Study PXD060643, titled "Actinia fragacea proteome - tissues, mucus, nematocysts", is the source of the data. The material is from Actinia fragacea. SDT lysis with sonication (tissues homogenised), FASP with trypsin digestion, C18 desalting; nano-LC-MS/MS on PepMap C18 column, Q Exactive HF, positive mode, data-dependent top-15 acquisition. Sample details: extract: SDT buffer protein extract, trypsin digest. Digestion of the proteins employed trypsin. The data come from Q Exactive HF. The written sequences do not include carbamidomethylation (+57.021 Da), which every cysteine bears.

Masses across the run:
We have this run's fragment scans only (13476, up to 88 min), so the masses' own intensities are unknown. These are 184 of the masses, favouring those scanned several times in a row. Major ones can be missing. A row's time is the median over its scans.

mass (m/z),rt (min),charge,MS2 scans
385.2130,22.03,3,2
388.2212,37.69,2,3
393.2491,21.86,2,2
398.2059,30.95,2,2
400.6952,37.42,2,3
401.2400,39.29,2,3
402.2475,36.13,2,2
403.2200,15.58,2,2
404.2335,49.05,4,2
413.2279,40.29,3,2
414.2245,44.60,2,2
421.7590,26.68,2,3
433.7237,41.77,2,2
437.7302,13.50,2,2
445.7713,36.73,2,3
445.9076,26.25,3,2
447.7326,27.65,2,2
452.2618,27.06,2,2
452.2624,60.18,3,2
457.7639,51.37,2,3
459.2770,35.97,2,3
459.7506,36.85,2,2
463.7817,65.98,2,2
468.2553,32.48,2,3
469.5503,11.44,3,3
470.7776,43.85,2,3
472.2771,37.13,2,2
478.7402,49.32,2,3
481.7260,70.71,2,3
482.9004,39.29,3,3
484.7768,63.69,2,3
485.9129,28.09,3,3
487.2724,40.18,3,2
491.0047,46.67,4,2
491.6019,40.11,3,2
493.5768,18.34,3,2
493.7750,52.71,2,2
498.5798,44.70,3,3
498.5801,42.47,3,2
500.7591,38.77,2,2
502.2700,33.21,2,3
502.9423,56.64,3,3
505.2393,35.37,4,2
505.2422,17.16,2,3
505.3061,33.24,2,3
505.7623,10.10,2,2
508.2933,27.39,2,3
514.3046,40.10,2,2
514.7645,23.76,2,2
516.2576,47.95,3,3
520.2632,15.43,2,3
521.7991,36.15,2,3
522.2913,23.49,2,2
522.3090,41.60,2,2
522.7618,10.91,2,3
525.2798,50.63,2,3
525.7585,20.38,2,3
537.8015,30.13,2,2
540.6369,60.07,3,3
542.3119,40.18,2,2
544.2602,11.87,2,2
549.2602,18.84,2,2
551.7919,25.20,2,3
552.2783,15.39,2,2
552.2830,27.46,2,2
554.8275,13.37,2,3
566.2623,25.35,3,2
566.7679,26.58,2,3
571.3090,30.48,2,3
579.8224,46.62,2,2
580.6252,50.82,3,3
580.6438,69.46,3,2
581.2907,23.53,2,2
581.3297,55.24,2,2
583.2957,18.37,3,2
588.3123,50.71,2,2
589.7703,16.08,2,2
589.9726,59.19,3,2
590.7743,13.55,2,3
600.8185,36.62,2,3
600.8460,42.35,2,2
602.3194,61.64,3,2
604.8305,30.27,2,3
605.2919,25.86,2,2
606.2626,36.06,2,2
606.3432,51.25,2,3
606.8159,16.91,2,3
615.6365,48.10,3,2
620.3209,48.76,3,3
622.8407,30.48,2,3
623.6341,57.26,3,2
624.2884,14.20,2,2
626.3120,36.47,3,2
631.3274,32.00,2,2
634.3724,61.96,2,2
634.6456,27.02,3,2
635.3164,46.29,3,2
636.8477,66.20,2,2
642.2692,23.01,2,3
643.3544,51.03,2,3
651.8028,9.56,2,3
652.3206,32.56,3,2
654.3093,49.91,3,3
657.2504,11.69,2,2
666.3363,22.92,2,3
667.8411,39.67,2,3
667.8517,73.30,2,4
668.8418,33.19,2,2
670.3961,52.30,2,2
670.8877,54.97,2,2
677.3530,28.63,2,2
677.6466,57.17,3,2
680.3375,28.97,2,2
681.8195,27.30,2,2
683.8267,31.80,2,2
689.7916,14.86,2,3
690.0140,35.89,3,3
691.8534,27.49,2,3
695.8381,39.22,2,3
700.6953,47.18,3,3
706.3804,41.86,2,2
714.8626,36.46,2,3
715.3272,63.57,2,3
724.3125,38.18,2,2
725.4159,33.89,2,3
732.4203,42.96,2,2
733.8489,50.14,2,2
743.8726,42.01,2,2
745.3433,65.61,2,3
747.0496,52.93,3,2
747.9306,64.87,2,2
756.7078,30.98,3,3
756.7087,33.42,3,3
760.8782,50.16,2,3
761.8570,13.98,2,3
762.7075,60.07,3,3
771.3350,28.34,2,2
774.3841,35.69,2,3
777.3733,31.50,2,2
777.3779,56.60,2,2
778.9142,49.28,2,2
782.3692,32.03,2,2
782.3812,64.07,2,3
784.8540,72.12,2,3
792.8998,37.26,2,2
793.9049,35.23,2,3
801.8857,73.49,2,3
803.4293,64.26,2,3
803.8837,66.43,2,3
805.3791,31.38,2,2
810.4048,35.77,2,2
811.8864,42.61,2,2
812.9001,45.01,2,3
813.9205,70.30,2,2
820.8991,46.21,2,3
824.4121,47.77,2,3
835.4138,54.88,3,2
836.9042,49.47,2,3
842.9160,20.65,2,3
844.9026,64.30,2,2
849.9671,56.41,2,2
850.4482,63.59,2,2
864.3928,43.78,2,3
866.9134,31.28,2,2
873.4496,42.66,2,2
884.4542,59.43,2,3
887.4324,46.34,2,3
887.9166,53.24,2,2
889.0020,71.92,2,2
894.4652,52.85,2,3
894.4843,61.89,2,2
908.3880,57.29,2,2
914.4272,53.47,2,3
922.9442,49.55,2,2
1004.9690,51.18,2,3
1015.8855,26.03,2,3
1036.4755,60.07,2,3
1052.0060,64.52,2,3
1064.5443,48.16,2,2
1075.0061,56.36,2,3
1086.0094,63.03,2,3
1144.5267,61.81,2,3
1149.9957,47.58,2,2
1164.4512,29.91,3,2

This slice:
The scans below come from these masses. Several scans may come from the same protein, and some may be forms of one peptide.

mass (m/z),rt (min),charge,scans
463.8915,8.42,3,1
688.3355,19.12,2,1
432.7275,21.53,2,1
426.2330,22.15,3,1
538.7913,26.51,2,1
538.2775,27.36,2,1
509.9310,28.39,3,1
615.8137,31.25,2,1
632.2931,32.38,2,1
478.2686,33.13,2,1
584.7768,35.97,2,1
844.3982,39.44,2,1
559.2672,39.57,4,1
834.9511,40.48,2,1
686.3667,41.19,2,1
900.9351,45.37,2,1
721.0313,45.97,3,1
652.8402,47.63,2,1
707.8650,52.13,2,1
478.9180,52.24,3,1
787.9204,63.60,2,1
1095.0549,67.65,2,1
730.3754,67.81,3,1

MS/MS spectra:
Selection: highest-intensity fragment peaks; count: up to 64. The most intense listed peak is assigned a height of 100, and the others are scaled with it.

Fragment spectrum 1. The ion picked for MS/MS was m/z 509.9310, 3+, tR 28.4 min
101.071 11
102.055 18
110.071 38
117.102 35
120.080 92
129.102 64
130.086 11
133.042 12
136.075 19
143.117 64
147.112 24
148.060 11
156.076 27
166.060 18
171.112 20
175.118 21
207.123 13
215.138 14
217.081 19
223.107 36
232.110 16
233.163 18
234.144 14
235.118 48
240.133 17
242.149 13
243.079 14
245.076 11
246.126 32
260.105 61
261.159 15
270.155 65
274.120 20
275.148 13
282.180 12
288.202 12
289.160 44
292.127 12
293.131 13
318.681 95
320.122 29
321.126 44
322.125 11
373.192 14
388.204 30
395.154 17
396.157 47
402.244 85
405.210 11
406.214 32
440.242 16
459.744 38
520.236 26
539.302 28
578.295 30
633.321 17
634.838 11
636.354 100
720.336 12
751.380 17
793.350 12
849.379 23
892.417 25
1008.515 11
Ion assignments: {"immonium E": 102.055, "immonium H": 110.071, "immonium F": 120.080, "immonium C(cam)": 133.042, "internal-LG-CO": 143.117, "internal-LG": 171.112, "y1": 175.118, "internal-PH-CO": 207.123, "a2": 232.110, "internal-IF-CO": 233.163, "internal-PH": 235.118, "internal-CI-CO": 246.126, "b2": 260.105, "internal-IF": 261.159, "y5 2+": 270.155, "internal-CI": 274.120, "y3": 289.160, "y6 2+": 318.681, "b3": 373.192, "y4": 402.244, "internal-FEK": 405.210, "y8 2+": 440.242, "internal-FEKD": 520.236, "y5": 539.302, "y10 2+": 578.295, "y11 2+": 634.838, "y6": 636.354, "y7": 751.380, "b7": 892.417, "y9": 1008.515}
Proposed sequence: VCIFEKDPHLGGR
Est. probability: 75%
Lower-ranked matches: anything else 25%

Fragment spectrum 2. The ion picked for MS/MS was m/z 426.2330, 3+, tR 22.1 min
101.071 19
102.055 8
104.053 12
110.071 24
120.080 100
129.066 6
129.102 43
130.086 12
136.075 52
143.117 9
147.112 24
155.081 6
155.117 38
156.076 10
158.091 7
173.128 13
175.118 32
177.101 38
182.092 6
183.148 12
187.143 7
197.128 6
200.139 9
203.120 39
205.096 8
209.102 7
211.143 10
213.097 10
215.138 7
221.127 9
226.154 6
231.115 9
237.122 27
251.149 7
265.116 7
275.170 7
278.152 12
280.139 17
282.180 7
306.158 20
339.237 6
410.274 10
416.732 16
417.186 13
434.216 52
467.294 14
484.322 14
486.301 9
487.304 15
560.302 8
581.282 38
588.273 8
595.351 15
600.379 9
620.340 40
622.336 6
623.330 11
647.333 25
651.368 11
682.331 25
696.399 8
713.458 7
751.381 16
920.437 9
Ion assignments: {"immonium Q": 101.071, "immonium M": 104.053, "immonium F": 120.080, "y1-NH3": 158.091, "y1": 175.118, "b4-NH3 2+": 197.128, "b2": 226.154, "internal-PLA": 282.180, "y2": 306.158, "b3": 339.237, "b4": 410.274, "y3-NH3": 417.186, "y3": 434.216, "b5": 467.294, "y4": 581.282, "b6": 595.351, "y5": 682.331, "b7": 696.399, "y8-H2O": 920.437}
Proposed sequence: KPLAGQTFQMR
Est. probability: 99%
Lower-ranked matches: n/a
Source protein: Four and a half LIM domains protein 2-like (LOC116299766, A0A6P8IAU5, Actinia tenebrosa)

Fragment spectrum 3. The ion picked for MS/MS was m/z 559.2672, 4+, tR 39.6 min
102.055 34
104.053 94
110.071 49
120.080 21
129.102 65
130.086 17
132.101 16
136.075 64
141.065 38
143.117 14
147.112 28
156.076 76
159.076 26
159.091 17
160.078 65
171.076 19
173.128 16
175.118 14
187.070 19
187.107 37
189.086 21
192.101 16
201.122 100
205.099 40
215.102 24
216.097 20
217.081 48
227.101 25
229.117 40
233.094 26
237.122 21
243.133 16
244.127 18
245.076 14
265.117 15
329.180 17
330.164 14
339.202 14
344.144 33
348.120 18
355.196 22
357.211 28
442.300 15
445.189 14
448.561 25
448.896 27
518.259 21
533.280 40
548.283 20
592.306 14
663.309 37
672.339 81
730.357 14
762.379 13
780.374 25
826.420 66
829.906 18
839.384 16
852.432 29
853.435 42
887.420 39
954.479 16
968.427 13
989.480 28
Ion assignments: {"immonium E": 102.055, "immonium M": 104.053, "immonium H": 110.071, "y1-H2O": 129.102, "y1-NH3": 130.086, "immonium Y": 136.075, "y1": 147.112, "a2": 205.099, "b2": 233.094, "internal-TDI": 330.164, "internal-DID": 344.144, "b3": 348.120, "internal-PEK": 355.196, "internal-TDID": 445.189, "y11 3+": 448.561, "y11 3+ 13C": 448.896, "internal-PEKY": 518.259, "y5": 592.306, "y11 2+": 672.339, "y13 2+": 780.374, "y7": 826.420, "y14 2+": 829.906, "y15 2+": 887.420, "y8": 989.480}
Proposed sequence: MTDIDVTDPEKYPHMQSVK
Est. probability: 99%
Lower-ranked matches: n/a
Source protein: U6 snRNA-associated Sm-like protein LSm2 (LOC116289196, A0A6P8H6B6, Actinia tenebrosa)

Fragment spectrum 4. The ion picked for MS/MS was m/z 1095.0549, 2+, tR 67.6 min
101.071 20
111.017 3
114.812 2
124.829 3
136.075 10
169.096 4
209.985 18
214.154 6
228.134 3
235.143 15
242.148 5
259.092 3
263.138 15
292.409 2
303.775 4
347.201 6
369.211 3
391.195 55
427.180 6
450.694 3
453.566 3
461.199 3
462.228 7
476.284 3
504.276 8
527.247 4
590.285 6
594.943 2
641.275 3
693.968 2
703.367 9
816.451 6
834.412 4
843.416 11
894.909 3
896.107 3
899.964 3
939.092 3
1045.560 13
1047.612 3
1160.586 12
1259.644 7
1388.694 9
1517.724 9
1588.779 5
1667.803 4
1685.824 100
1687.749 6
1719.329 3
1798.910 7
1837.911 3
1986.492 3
Ion assignments: {"immonium Q": 101.071, "immonium Y": 136.075, "internal-PA": 169.096, "internal-QL-CO": 214.154, "internal-VQ": 228.134, "a2": 235.143, "internal-QL": 242.148, "internal-EE": 259.092, "b2": 263.138, "y3": 347.201, "b3": 391.195, "internal-PAEE": 427.180, "y4": 462.228, "a4": 476.284, "b4": 504.276, "y5": 590.285, "internal-PAEEVD": 641.275, "y6": 703.367, "y7": 816.451, "y15-H2O 2+": 834.412, "y15 2+": 843.416, "y16 2+": 899.964, "y9": 1045.560, "y10": 1160.586, "y11": 1259.644, "y12": 1388.694, "y13": 1517.724, "y14": 1588.779, "y15-H2O": 1667.803, "y15": 1685.824, "y16": 1798.910}
Proposed sequence: YVQLPAEEVDTQLLQDATR
Est. probability: 99%
Lower-ranked matches: n/a
Source protein: U6 snRNA-associated Sm-like protein LSm2 (LOC116289196, A0A6P8H6B6, Actinia tenebrosa)

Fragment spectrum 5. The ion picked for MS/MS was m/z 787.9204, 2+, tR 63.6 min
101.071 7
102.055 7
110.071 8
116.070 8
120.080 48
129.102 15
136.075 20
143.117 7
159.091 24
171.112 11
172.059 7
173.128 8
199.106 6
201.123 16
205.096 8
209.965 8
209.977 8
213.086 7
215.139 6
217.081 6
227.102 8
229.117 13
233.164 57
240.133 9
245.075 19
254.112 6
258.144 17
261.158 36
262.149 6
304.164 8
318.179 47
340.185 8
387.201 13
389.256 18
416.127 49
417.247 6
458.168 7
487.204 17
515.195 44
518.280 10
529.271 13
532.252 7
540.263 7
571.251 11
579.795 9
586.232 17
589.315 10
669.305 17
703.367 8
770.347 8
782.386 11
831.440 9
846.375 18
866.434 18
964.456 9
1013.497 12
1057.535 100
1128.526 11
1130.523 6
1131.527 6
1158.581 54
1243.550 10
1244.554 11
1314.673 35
Ion assignments: {"immonium E": 102.055, "immonium F": 120.080, "y1-H2O": 129.102, "internal-TP-CO": 171.112, "internal-VT-CO": 173.128, "internal-TP": 199.106, "internal-VT": 201.123, "internal-FG": 205.096, "internal-PE": 227.102, "a2": 233.164, "y2-H2O": 258.144, "b2": 261.158, "internal-FGV": 304.164, "b3": 318.179, "internal-PEI": 340.185, "b4": 417.247, "y4": 518.280, "y9 2+": 529.271, "internal-PEIEA": 540.263, "y10 2+": 579.795, "y5": 589.315, "internal-PEIEAE": 669.305, "y7": 831.440, "y9": 1057.535, "y10": 1158.581, "y12": 1314.673}
Proposed sequence: LFGVTPEIEAEIEK
Est. probability: 99%
Lower-ranked matches: n/a
Source protein: ATP synthase-coupling factor 6, mitochondrial-like (LOC116295973, A0A6P8HWS3, Actinia tenebrosa)

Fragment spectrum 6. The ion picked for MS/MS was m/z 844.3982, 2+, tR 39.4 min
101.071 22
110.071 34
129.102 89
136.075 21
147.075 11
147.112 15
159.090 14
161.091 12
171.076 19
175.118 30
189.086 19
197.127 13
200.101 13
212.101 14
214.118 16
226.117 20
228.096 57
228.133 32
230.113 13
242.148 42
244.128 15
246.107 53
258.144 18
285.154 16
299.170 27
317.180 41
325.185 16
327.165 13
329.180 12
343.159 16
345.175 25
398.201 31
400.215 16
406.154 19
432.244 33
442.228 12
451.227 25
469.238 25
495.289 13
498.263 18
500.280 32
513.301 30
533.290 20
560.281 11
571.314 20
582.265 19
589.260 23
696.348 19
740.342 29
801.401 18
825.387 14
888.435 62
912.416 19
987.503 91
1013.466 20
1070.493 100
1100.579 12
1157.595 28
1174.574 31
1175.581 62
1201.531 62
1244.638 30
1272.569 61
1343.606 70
Ion assignments: {"y1-H2O": 129.102, "immonium Y": 136.075, "y1": 147.112, "a2": 161.091, "b2-H2O": 171.076, "b2": 189.086, "b3-H2O": 228.096, "internal-GVA": 228.133, "internal-VAA": 242.148, "y2-H2O": 244.128, "b3": 246.107, "internal-TGV": 258.144, "internal-GVAA": 299.170, "a4": 317.180, "b4-H2O": 327.165, "internal-TGVA": 329.180, "b4": 345.175, "b5-H2O": 398.201, "y4": 432.244, "b6-H2O": 469.238, "y5": 533.290, "y6": 696.348, "y7": 825.387, "y9": 1013.466, "y10": 1070.493, "y11": 1201.531, "y12": 1272.569, "y13": 1343.606}
Proposed sequence: STGVAAMGTSEYTGLDK
Est. probability: 99%
Lower-ranked matches: n/a
Source protein: Sorting nexin (LOC116301225, A0A6P8IHR3, Actinia tenebrosa)

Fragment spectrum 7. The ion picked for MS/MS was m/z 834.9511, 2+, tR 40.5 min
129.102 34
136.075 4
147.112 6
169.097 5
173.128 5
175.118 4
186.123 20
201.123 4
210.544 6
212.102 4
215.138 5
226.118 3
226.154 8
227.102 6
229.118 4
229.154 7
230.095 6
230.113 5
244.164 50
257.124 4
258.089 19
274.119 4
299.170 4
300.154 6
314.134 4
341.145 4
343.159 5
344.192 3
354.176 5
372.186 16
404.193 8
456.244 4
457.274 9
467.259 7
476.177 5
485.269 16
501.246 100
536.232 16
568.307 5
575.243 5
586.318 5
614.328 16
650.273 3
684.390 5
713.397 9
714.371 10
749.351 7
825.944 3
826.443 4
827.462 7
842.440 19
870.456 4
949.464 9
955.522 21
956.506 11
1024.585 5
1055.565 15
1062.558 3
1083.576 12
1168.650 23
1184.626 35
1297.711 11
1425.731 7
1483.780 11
Ion assignments: {"y1-H2O": 129.102, "y1": 147.112, "b2-NH3": 169.097, "b2": 186.123, "internal-EV-CO": 201.123, "internal-TQ-H2O": 212.102, "internal-IT": 215.138, "b3-NH3": 226.118, "y2-H2O": 226.154, "internal-EV": 229.118, "internal-PC-CO": 230.095, "internal-TQ": 230.113, "y2": 244.164, "internal-PC": 258.089, "internal-GEI": 300.154, "a4": 344.192, "b4-H2O": 354.176, "b4": 372.186, "y3": 404.193, "a5": 457.274, "b5-H2O": 467.259, "b5": 485.269, "y4": 501.246, "b6-H2O": 568.307, "b6": 586.318, "y5": 614.328, "y6": 713.397, "b7": 714.371, "prec-H2O 2+": 825.944, "prec-H2O 2+ 13C": 826.443, "b8": 827.462, "y7": 842.440, "y8": 955.522, "b9": 956.506, "b10": 1055.565, "y9": 1083.576, "b11": 1168.650, "y10": 1184.626, "y11": 1297.711, "b13": 1425.731, "y13": 1483.780}
Proposed sequence: GKGEITQLEVIPCPK
Est. probability: 99%
Lower-ranked matches: n/a
Source protein: NPC intracellular cholesterol transporter 2-like (LOC116295019, A0A6P8HQC9, Actinia tenebrosa)

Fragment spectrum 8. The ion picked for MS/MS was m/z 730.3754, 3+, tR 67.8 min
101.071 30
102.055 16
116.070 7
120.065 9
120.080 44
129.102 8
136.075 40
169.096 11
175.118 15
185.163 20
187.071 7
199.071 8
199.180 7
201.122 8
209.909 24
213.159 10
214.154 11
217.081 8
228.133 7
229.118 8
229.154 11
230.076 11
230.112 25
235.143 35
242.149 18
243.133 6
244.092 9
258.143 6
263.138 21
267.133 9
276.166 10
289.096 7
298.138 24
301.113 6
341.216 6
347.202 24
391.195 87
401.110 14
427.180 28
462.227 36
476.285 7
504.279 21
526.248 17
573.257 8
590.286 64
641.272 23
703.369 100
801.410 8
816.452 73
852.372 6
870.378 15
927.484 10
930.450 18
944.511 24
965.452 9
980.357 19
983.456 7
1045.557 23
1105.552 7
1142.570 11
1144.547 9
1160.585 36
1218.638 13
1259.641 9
Same neutral mass as scan 4, in a different charge state and at about the same time. Recurring here: scan 4's y3, y4, y5, y6, y7, y9, y10 and y11.
Ion assignments: {"immonium Q": 101.071, "immonium E": 102.055, "immonium Y": 136.075, "internal-PA": 169.096, "y1": 175.118, "internal-DA": 187.071, "internal-DT-H2O": 199.071, "internal-EV-CO": 201.122, "internal-QL-CO": 214.154, "internal-DT": 217.081, "internal-VQ": 228.133, "internal-EV": 229.118, "internal-TQ": 230.112, "a2": 235.143, "internal-QL": 242.149, "internal-QD": 244.092, "b2": 263.138, "y2": 276.166, "internal-PAE": 298.138, "internal-VQL": 341.216, "y3": 347.202, "b3": 391.195, "internal-PAEE": 427.180, "y4": 462.227, "a4": 476.285, "b4": 504.279, "internal-PAEEV": 526.248, "y5-NH3": 573.257, "y5": 590.286, "internal-PAEEVD": 641.272, "y6": 703.369, "b7": 801.410, "y7": 816.452, "y8-NH3": 927.484, "b8": 930.450, "y8": 944.511, "y9": 1045.557, "y10-H2O": 1142.570, "b10": 1144.547, "y10": 1160.585, "y11": 1259.641}
Proposed sequence: YVQLPAEEVDTQLLQDATR
Est. probability: 99%
Lower-ranked matches: n/a
Source protein: U6 snRNA-associated Sm-like protein LSm2 (LOC116289196, A0A6P8H6B6, Actinia tenebrosa)

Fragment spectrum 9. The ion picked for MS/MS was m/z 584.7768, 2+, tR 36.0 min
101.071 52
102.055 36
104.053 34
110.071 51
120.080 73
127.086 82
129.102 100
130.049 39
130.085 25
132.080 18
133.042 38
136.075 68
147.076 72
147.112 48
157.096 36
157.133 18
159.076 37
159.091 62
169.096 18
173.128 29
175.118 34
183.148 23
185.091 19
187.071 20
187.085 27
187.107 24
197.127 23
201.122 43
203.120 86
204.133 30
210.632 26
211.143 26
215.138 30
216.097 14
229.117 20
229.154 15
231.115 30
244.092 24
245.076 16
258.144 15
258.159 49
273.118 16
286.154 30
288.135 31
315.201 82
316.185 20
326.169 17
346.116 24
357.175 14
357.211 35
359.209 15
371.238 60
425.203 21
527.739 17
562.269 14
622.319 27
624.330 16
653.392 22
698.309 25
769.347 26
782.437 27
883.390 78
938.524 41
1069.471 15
Ion assignments: {"y1-H2O": 129.102, "y1-NH3": 130.085, "immonium C(cam)": 133.042, "immonium Y": 136.075, "y1": 147.112, "immonium W": 159.091, "a2": 258.159, "b2": 286.154, "internal-NAC": 346.116, "y3": 425.203, "y5": 698.309, "y6": 769.347, "y7": 883.390, "y8": 1069.471}
Proposed sequence: VWNACLYDK
Est. probability: 99%
Lower-ranked matches: n/a
Source protein: FAD-linked oxidoreductase DDB_G0289697-like (LOC116302398, A0A6P8IKQ8, Actinia tenebrosa)

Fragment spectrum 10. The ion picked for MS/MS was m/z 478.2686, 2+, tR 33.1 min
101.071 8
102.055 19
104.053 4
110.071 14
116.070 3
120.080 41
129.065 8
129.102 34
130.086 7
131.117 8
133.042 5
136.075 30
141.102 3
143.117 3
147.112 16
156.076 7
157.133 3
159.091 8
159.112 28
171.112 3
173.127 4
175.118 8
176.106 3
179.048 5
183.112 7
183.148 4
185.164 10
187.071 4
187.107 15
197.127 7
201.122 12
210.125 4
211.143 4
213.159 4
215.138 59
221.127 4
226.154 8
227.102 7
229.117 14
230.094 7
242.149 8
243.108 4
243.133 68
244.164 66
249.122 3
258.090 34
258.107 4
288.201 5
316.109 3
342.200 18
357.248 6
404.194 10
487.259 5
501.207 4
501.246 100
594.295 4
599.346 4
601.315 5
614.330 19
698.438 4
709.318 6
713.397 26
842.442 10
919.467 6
Compared with scan 7, this peptide measures about 713.37 Da lighter. The peaks in common include that scan's y1, y2, y3, y4, y5, y6 and y7. Moved by the same mass: that scan's b10 to 342.200 (b3 here).
Ion assignments: {"immonium E": 102.055, "y1-H2O": 129.102, "y1-NH3": 130.086, "immonium C(cam)": 133.042, "y1": 147.112, "internal-IP-CO": 183.148, "internal-VI-CO": 185.164, "internal-EV-CO": 201.122, "internal-IP": 211.143, "internal-VI": 213.159, "a2": 215.138, "y2-H2O": 226.154, "internal-EV": 229.117, "internal-PC-CO": 230.094, "b2": 243.133, "y2": 244.164, "internal-PC": 258.090, "b3": 342.200, "y3": 404.194, "y4": 501.246, "y5": 614.330, "y6": 713.397, "y7": 842.442}
Proposed sequence: LEVIPCPK
Est. probability: 99%
Lower-ranked matches: n/a
Source protein: NPC intracellular cholesterol transporter 2-like (LOC116295019, A0A6P8HQC9, Actinia tenebrosa)

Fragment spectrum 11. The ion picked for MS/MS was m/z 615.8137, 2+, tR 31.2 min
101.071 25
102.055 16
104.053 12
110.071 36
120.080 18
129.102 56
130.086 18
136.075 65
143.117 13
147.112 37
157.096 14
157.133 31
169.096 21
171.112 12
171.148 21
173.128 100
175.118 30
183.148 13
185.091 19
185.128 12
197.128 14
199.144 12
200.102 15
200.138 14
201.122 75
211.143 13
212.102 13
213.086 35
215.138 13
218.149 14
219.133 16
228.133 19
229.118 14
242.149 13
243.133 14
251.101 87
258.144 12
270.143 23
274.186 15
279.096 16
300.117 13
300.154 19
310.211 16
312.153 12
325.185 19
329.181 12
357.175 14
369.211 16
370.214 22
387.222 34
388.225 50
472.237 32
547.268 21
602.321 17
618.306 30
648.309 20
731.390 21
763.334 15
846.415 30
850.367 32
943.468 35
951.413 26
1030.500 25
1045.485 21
Ion assignments: {"immonium E": 102.055, "y1-H2O": 129.102, "y1-NH3": 130.086, "y1": 147.112, "a2": 173.128, "y2-H2O": 200.138, "b2": 201.122, "y2": 218.149, "b3-H2O": 270.143, "internal-SPD": 300.117, "internal-DLA": 300.154, "y3-H2O": 329.181, "y9 2+": 472.237, "y5": 547.268, "y6": 618.306, "y7": 731.390, "y8": 846.415, "y9": 943.468, "y10": 1030.500}
Proposed sequence: SLSPDLAAEEAK
Est. probability: 99%
Lower-ranked matches: n/a
Source protein: Tumor protein D54-like isoform X1 (LOC116290092, A0A6P8H936, Actinia tenebrosa)

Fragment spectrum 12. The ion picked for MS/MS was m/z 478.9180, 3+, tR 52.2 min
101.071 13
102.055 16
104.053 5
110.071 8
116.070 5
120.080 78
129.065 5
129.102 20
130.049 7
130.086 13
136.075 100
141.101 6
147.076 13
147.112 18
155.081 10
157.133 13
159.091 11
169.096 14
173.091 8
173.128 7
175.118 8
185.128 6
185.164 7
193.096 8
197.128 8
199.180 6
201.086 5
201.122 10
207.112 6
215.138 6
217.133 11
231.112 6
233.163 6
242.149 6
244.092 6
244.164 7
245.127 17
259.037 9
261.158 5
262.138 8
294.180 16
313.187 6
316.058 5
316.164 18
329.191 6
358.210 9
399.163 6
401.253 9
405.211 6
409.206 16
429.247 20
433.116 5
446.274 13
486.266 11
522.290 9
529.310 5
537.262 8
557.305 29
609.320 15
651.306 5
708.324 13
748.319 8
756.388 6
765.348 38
Ion assignments: {"immonium Q": 101.071, "immonium E": 102.055, "immonium F": 120.080, "y1-H2O": 129.102, "y1-NH3": 130.086, "a2": 141.101, "y1": 147.112, "b2": 169.096, "y2": 294.180, "b3": 316.164, "internal-PFL": 358.210, "a4": 401.253, "y3-H2O": 405.211, "b4": 429.247, "internal-PFLQ": 486.266, "a5": 529.310, "y4": 537.262, "b5": 557.305, "y5": 651.306, "y6": 708.324, "y7-NH3": 748.319, "y7": 765.348}
Proposed sequence: APFLQIGGNNEFK
Est. probability: 99%
Lower-ranked matches: n/a
Source protein: Uncharacterized protein LOC116302668 (LOC116302668, A0A6P8IM20, Actinia tenebrosa)

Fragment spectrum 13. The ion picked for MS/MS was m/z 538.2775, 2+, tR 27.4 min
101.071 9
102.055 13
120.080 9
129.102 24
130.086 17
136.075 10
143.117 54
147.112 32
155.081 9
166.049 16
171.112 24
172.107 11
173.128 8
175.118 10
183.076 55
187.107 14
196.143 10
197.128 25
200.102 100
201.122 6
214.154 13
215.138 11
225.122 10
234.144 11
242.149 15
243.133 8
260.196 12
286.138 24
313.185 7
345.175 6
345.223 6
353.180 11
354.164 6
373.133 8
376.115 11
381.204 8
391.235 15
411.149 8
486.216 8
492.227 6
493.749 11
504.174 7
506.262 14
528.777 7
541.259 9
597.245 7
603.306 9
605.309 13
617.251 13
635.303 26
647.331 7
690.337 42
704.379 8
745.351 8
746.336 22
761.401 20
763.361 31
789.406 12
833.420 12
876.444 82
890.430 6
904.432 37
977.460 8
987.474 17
Ion assignments: {"immonium Q": 101.071, "immonium E": 102.055, "y1-H2O": 129.102, "y1-NH3": 130.086, "y1": 147.112, "a2": 172.107, "b2-NH3": 183.076, "b2": 200.102, "internal-QL-CO": 214.154, "internal-QL": 242.149, "y2": 260.196, "b3": 313.185, "internal-QED": 373.133, "internal-EDM": 376.115, "y3": 391.235, "internal-LQED": 486.216, "y8-H2O 2+": 493.749, "internal-QEDM": 504.174, "y4": 506.262, "y5": 635.303, "y6-H2O": 745.351, "y6-NH3": 746.336, "y6": 763.361, "y7": 876.444, "y8-NH3": 987.474}
Proposed sequence: AQLQEDMIK
Est. probability: 99%
Lower-ranked matches: n/a
Source protein: Clathrin heavy chain (LOC116303332, A0A6P8IR16, Actinia tenebrosa)

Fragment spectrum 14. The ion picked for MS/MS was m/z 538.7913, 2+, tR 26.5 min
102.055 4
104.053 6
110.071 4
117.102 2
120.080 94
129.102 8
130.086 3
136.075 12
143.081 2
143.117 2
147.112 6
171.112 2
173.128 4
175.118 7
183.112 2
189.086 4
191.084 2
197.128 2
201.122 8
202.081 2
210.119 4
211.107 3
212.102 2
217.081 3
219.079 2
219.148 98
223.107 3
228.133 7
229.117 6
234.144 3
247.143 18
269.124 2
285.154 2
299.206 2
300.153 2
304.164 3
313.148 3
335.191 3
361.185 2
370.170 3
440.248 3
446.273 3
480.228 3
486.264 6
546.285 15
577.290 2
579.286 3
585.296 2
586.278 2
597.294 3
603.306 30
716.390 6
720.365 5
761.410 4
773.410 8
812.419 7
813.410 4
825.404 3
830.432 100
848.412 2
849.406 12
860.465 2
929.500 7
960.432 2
Ion assignments: {"immonium F": 120.080, "y1-H2O": 129.102, "y1-NH3": 130.086, "internal-GL-CO": 143.117, "y1": 147.112, "internal-GL": 171.112, "internal-TS": 189.086, "internal-PN": 212.102, "a2": 219.148, "internal-GGL": 228.133, "y2": 234.144, "b2": 247.143, "internal-GPN": 269.124, "internal-GGLG": 285.154, "b3": 304.164, "internal-PNT": 313.148, "y3": 335.191, "b4": 361.185, "internal-GPNT": 370.170, "y5": 546.285, "y6-H2O": 585.296, "y6-NH3": 586.278, "y6": 603.306, "y7": 716.390, "y8": 773.410, "y9-H2O": 812.419, "y9-NH3": 813.410, "y9": 830.432, "y10": 929.500}
Proposed sequence: FVGGLGPNTSK
Est. probability: 99%
Lower-ranked matches: n/a
Source protein: Heterogeneous nuclear ribonucleoproteins A2/B1-like (LOC116286583, A0A6P8H0W0, Actinia tenebrosa)

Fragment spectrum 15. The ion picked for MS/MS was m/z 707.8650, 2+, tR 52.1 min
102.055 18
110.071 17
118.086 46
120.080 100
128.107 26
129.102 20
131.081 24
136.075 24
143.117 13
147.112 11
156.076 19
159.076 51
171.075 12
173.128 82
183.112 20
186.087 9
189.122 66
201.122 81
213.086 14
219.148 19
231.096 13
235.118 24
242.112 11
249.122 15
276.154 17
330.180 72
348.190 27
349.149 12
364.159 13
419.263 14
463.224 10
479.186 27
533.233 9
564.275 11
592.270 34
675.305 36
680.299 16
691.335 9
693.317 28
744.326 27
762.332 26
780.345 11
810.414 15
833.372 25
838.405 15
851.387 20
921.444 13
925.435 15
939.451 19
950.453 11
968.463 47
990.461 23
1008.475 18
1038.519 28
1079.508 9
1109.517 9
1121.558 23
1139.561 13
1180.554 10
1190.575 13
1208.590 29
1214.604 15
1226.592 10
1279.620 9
Ion assignments: {"immonium E": 102.055, "immonium H": 110.071, "y1": 118.086, "immonium F": 120.080, "internal-SA-CO": 131.081, "internal-SA": 159.076, "a2": 173.128, "b2-H2O": 183.112, "y2": 189.122, "b2": 201.122, "internal-PH": 235.118, "internal-TF": 249.122, "y3": 276.154, "b3-H2O": 330.180, "b3": 348.190, "internal-PHE": 364.159, "b8 2+": 463.224, "internal-PHED": 479.186, "internal-PHEDL": 592.270, "internal-PHEDLT": 693.317, "b7": 810.414, "b8": 925.435, "y9-H2O": 950.453, "y9": 968.463, "b9": 1038.519, "b10-H2O": 1121.558, "b10": 1139.561, "b11-H2O": 1208.590, "y11": 1214.604, "b11": 1226.592, "b12-H2O": 1279.620}
Proposed sequence: VTFVPHEDLTSAV
Est. probability: 99%
Lower-ranked matches: n/a
Source protein: NPC intracellular cholesterol transporter 2-like (LOC116295019, A0A6P8HQC9, Actinia tenebrosa)

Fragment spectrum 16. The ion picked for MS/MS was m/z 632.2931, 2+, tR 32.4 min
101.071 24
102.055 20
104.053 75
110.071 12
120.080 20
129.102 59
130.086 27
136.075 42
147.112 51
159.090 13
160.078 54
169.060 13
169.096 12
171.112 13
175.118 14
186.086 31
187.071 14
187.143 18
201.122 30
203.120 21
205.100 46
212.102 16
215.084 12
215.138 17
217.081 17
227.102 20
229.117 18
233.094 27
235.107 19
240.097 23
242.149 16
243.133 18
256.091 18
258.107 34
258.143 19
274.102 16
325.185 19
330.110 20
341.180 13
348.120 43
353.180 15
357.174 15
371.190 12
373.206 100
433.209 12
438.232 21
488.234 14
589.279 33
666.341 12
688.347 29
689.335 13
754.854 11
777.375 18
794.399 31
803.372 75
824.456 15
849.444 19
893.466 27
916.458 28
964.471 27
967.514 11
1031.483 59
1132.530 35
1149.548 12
Relative to scan 3, this peptide measures about 970.47 Da lighter. Recurring here: scan 3's b2, b3 and y1.
Ion assignments: {"immonium E": 102.055, "immonium M": 104.053, "y1-H2O": 129.102, "y1-NH3": 130.086, "y1": 147.112, "internal-VT": 201.122, "a2": 205.100, "b2-H2O": 215.084, "internal-TD": 217.081, "internal-PE": 227.102, "internal-DI": 229.117, "b2": 233.094, "y2-H2O": 258.143, "b3-H2O": 330.110, "b3": 348.120, "y3": 373.206, "y4": 488.234, "y5": 589.279, "y6": 688.347, "y7": 803.372, "y8": 916.458, "y9": 1031.483, "y10": 1132.530}
Proposed sequence: MTDIDVTDPEK
Est. probability: 99%
Lower-ranked matches: n/a
Source protein: U6 snRNA-associated Sm-like protein LSm2 (LOC116289196, A0A6P8H6B6, Actinia tenebrosa)

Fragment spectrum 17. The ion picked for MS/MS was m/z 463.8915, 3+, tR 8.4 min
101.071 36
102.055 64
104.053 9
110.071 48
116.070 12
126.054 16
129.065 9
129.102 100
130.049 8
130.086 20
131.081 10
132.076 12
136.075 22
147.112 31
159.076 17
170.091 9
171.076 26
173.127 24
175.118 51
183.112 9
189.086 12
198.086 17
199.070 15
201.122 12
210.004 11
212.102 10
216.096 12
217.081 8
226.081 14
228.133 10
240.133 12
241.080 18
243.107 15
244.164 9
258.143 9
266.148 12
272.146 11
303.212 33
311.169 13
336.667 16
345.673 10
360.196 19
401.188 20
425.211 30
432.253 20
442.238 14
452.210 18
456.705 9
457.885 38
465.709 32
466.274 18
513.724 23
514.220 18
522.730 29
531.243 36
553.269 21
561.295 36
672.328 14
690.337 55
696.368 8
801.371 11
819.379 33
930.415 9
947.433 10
Ion assignments: -
Proposed sequence: none found

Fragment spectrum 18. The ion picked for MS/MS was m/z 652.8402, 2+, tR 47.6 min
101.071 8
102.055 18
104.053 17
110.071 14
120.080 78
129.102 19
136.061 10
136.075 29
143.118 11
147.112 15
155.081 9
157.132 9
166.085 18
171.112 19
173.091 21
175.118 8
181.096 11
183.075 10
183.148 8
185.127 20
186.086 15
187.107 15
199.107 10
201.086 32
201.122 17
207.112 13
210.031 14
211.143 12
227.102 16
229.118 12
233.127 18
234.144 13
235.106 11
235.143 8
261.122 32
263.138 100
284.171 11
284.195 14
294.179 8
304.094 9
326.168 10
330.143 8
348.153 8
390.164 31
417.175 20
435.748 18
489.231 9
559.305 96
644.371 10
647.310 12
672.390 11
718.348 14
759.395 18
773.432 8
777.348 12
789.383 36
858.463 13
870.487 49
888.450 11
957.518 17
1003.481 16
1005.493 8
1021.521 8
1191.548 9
Ion assignments: {"a1": 102.055, "immonium F": 120.080, "y1-H2O": 129.102, "y1": 147.112, "a2": 173.091, "b2-H2O": 183.075, "b2": 201.086, "y2": 234.144, "internal-PLD": 326.168, "b3-H2O": 330.143, "b3": 348.153, "b4-H2O": 417.175, "y8 2+": 435.748, "y5": 559.305, "y6": 672.390, "y7": 773.432, "y8": 870.487, "y9": 957.518}
Proposed sequence: EAFSPTIPLDSK
Est. probability: 99%
Lower-ranked matches: n/a
Source protein: Uncharacterized protein LOC116288218 (LOC116288218, A0A6P8H609, Actinia tenebrosa)

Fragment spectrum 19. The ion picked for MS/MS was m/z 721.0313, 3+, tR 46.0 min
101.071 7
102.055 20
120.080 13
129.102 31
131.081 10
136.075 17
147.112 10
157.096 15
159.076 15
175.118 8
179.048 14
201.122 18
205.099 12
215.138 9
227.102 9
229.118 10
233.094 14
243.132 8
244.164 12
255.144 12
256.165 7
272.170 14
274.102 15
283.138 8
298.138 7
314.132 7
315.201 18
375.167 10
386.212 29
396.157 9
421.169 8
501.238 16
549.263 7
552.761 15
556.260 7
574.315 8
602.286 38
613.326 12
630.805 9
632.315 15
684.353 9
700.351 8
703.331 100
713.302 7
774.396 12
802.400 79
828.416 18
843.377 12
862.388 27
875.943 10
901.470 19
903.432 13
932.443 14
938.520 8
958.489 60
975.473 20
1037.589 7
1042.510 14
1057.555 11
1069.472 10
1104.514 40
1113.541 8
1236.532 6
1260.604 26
Ion assignments: {"immonium E": 102.055, "immonium F": 120.080, "internal-VG-CO": 129.102, "a2": 131.081, "internal-VG": 157.096, "b2": 159.076, "y1": 175.118, "internal-VT": 201.122, "internal-EI-CO": 215.138, "internal-EV": 229.118, "internal-EI": 243.132, "y2-NH3": 255.144, "internal-VGV": 256.165, "y2": 272.170, "b3": 274.102, "internal-PSE": 314.132, "y3": 386.212, "b4": 421.169, "y4": 501.238, "b5": 549.263, "b10 2+": 552.761, "internal-PSEIE": 556.260, "y5": 602.286, "b12 2+": 630.805, "y6": 703.331, "y7": 802.400, "b8": 862.388, "y8": 901.470, "y9": 958.489, "b9": 975.473, "y10": 1057.555, "b10": 1104.514, "b12": 1260.604}
Proposed sequence: SADFKPSEIEVGVVTTDNPR
Est. probability: 99%
Lower-ranked matches: n/a
Source protein: Proteasome subunit alpha type (LOC116294897, A0A6P8HSN0, Actinia tenebrosa)

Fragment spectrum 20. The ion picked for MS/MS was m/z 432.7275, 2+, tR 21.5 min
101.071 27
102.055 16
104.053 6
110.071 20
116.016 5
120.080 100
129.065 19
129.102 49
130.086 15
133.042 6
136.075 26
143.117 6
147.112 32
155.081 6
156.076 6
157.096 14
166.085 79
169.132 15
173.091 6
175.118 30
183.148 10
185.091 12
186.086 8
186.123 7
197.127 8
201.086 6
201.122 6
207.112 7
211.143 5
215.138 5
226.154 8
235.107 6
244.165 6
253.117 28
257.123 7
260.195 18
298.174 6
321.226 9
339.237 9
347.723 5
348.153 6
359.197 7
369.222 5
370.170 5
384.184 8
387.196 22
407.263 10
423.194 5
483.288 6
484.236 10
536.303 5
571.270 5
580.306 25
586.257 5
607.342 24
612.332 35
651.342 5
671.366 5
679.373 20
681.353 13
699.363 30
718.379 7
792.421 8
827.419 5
Ion assignments: {"immonium E": 102.055, "immonium F": 120.080, "y1": 166.085, "b2": 226.154, "y2-H2O": 235.107, "y2": 253.117, "internal-PLS": 298.174, "b3-H2O": 321.226, "b3": 339.237, "b5": 483.288, "internal-PLSGE": 484.236, "internal-PLSGES": 571.270, "b6": 612.332, "a7": 671.366, "b7-H2O": 681.353, "b7": 699.363}
Proposed sequence: KPLSGESF
Est. probability: 98%
Lower-ranked matches: n/a
Source protein: Four and a half LIM domains protein 2-like (LOC116299766, A0A6P8IAU5, Actinia tenebrosa)

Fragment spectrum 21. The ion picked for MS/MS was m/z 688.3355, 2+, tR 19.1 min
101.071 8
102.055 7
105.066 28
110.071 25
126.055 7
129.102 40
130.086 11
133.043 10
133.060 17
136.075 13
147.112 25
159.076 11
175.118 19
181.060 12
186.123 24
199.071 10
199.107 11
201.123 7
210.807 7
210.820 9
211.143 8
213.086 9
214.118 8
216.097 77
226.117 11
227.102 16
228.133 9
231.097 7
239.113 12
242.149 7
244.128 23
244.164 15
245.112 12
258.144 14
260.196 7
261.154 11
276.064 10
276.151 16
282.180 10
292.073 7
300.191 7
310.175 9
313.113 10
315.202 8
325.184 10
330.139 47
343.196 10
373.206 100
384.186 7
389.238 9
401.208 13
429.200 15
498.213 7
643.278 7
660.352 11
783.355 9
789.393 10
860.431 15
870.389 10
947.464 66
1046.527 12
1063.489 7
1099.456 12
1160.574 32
Ion assignments: {"immonium Q": 101.071, "immonium E": 102.055, "y1-H2O": 129.102, "y1-NH3": 130.086, "y1": 147.112, "internal-SA": 159.076, "internal-NV-CO": 186.123, "b2-NH3": 199.071, "internal-PE-CO": 199.107, "internal-SI": 201.123, "internal-IP": 211.143, "internal-NV": 214.118, "b2": 216.097, "internal-PE": 227.102, "y2-H2O": 258.144, "y2": 276.151, "b3-NH3": 313.113, "b3": 330.139, "y3": 373.206, "y6": 660.352, "y7": 789.393, "y8": 860.431, "y9": 947.464, "y10": 1046.527, "y11": 1160.574}
Proposed sequence: SQNVSAESSIPEK
Est. probability: 99%
Lower-ranked matches: n/a
Source protein: Uncharacterized protein LOC116307925 (LOC116307925, A0A6P8J2B8, Actinia tenebrosa)

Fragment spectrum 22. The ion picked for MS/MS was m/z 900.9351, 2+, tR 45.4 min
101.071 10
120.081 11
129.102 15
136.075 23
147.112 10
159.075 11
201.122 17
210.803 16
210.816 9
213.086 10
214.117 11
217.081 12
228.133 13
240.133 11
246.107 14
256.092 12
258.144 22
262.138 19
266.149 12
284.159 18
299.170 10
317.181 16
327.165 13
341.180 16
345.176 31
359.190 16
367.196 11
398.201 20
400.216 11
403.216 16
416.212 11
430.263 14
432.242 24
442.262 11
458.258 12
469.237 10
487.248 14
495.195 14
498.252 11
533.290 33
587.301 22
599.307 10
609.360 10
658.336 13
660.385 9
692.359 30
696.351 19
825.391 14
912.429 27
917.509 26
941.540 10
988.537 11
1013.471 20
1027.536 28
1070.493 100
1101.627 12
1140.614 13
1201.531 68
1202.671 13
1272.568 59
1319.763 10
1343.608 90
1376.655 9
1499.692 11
Against scan 6, the neutral mass is about 113.07 Da heavier. Recurring here: scan 6's y5, y6, y7, y9, y10, y11, y12 and y13. Shifted by that mass: that scan's b3 to 359.190 (b4 here), b4 to 458.258 (b5 here).
Ion assignments: {"y1-H2O": 129.102, "immonium Y": 136.075, "y1": 147.112, "internal-TG": 159.075, "b2": 201.122, "internal-SE": 217.081, "internal-GVA": 228.133, "internal-TGV-H2O": 240.133, "internal-STG": 246.107, "internal-TGV": 258.144, "y2": 262.138, "b3-H2O": 284.159, "internal-GVAA": 299.170, "b4-H2O": 341.180, "internal-STGV": 345.176, "b4": 359.190, "a5": 430.263, "y4": 432.242, "b5": 458.258, "y5": 533.290, "y6": 696.351, "y7": 825.391, "y8": 912.429, "y9": 1013.471, "y10": 1070.493, "y11": 1201.531, "y12": 1272.568, "y13": 1343.608, "y15": 1499.692}
Proposed sequence: ISTGVAAMGTSEYTGLDK
Est. probability: 99%
Lower-ranked matches: n/a
Source protein: Sorting nexin (LOC116301225, A0A6P8IHR3, Actinia tenebrosa)

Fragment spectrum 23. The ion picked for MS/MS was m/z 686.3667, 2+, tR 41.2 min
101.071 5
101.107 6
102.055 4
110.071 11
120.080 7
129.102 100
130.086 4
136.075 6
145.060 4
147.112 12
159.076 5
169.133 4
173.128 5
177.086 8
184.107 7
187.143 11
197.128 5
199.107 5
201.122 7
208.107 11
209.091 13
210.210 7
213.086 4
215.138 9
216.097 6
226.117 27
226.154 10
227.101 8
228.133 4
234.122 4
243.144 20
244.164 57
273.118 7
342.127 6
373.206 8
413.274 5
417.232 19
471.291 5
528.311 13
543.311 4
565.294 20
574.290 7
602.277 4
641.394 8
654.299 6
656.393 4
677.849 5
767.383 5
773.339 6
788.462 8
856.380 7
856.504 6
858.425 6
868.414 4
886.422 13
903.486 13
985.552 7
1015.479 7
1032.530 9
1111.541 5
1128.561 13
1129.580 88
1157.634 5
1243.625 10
Ion assignments: {"a1": 101.107, "immonium E": 102.055, "immonium F": 120.080, "y1-H2O": 129.102, "y1-NH3": 130.086, "y1": 147.112, "internal-PE-CO": 199.107, "internal-PE-H2O": 209.091, "b2-NH3": 226.117, "y2-H2O": 226.154, "internal-PE": 227.101, "internal-LGG": 228.133, "b2": 243.144, "y2": 244.164, "internal-PED": 342.127, "y5": 471.291, "y6": 528.311, "y11 2+": 565.294, "internal-PEDFL": 602.277, "y7": 641.394, "prec-NH3 2+": 677.849, "y8": 788.462, "y9": 903.486, "b10": 1015.479, "y10": 1032.530, "b11-NH3": 1111.541, "b11": 1128.561, "y11": 1129.580, "y12": 1243.625}
Proposed sequence: KNPEDFLGGGLPK
Est. probability: 99%
Lower-ranked matches: n/a
Source protein: Epsin-2-like (LOC116299297, A0A6P8ICZ3, Actinia tenebrosa)

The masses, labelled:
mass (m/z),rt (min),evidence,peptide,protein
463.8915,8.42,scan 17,unknown,-
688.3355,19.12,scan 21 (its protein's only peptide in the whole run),SQNVSAESSIPEK,Uncharacterized protein LOC116307925 (A0A6P8J2B8) (rests on one peptide)
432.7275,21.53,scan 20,KPLSGESF,Four and a half LIM domains protein 2-like (A0A6P8IAU5)
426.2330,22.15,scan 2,KPLAGQTFQMR,Four and a half LIM domains protein 2-like (A0A6P8IAU5)
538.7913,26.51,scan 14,FVGGLGPNTSK,Heterogeneous nuclear ribonucleoproteins A2/B1-like (A0A6P8H0W0)
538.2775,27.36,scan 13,AQLQEDMIK,Clathrin heavy chain (A0A6P8IR16)
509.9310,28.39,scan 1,VCIFEKDPHLGGR (uncertain),-
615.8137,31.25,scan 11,SLSPDLAAEEAK,Tumor protein D54-like isoform X1 (A0A6P8H936)
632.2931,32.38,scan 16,MTDIDVTDPEK,U6 snRNA-associated Sm-like protein LSm2 (A0A6P8H6B6)
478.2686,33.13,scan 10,LEVIPCPK,NPC intracellular cholesterol transporter 2-like (A0A6P8HQC9)
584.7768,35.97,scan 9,VWNACLYDK,FAD-linked oxidoreductase DDB_G0289697-like (A0A6P8IKQ8)
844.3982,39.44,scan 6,STGVAAMGTSEYTGLDK,Sorting nexin (A0A6P8IHR3)
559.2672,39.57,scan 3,MTDIDVTDPEKYPHMQSVK,U6 snRNA-associated Sm-like protein LSm2 (A0A6P8H6B6)
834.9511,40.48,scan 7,GKGEITQLEVIPCPK,NPC intracellular cholesterol transporter 2-like (A0A6P8HQC9)
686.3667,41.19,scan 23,KNPEDFLGGGLPK,Epsin-2-like (A0A6P8ICZ3)
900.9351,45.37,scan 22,ISTGVAAMGTSEYTGLDK,Sorting nexin (A0A6P8IHR3)
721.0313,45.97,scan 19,SADFKPSEIEVGVVTTDNPR,Proteasome subunit alpha type (A0A6P8HSN0)
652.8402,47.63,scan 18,EAFSPTIPLDSK,Uncharacterized protein LOC116288218 (A0A6P8H609)
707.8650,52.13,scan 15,VTFVPHEDLTSAV,NPC intracellular cholesterol transporter 2-like (A0A6P8HQC9)
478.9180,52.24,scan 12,APFLQIGGNNEFK,Uncharacterized protein LOC116302668 (A0A6P8IM20)
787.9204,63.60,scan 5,LFGVTPEIEAEIEK,"ATP synthase-coupling factor 6, mitochondrial-like (A0A6P8HWS3)"
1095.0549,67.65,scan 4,YVQLPAEEVDTQLLQDATR,U6 snRNA-associated Sm-like protein LSm2 (A0A6P8H6B6)
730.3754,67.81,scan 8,YVQLPAEEVDTQLLQDATR,U6 snRNA-associated Sm-like protein LSm2 (A0A6P8H6B6)

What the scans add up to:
- Scans 2 and 20: 2 peptides of Four and a half LIM domains protein 2-like (LOC116299766, A0A6P8IAU5, Actinia tenebrosa). These scans cover residues 36-46 and 158-165 of its 180 residues.
- Scans 3, 4, 8 and 16: 3 peptides of U6 snRNA-associated Sm-like protein LSm2 (LOC116289196, A0A6P8H6B6, Actinia tenebrosa). These scans cover residues 40-58 and 69-87 of its 95 residues.
- Scans 6 and 22: 2 peptides of Sorting nexin (LOC116301225, A0A6P8IHR3, Actinia tenebrosa). These scans cover residues 245-262 of its 402 residues.
- Scans 7, 10 and 15: 3 peptides of NPC intracellular cholesterol transporter 2-like (LOC116295019, A0A6P8HQC9, Actinia tenebrosa). These scans cover residues 32-46 and 61-73 of its 152 residues.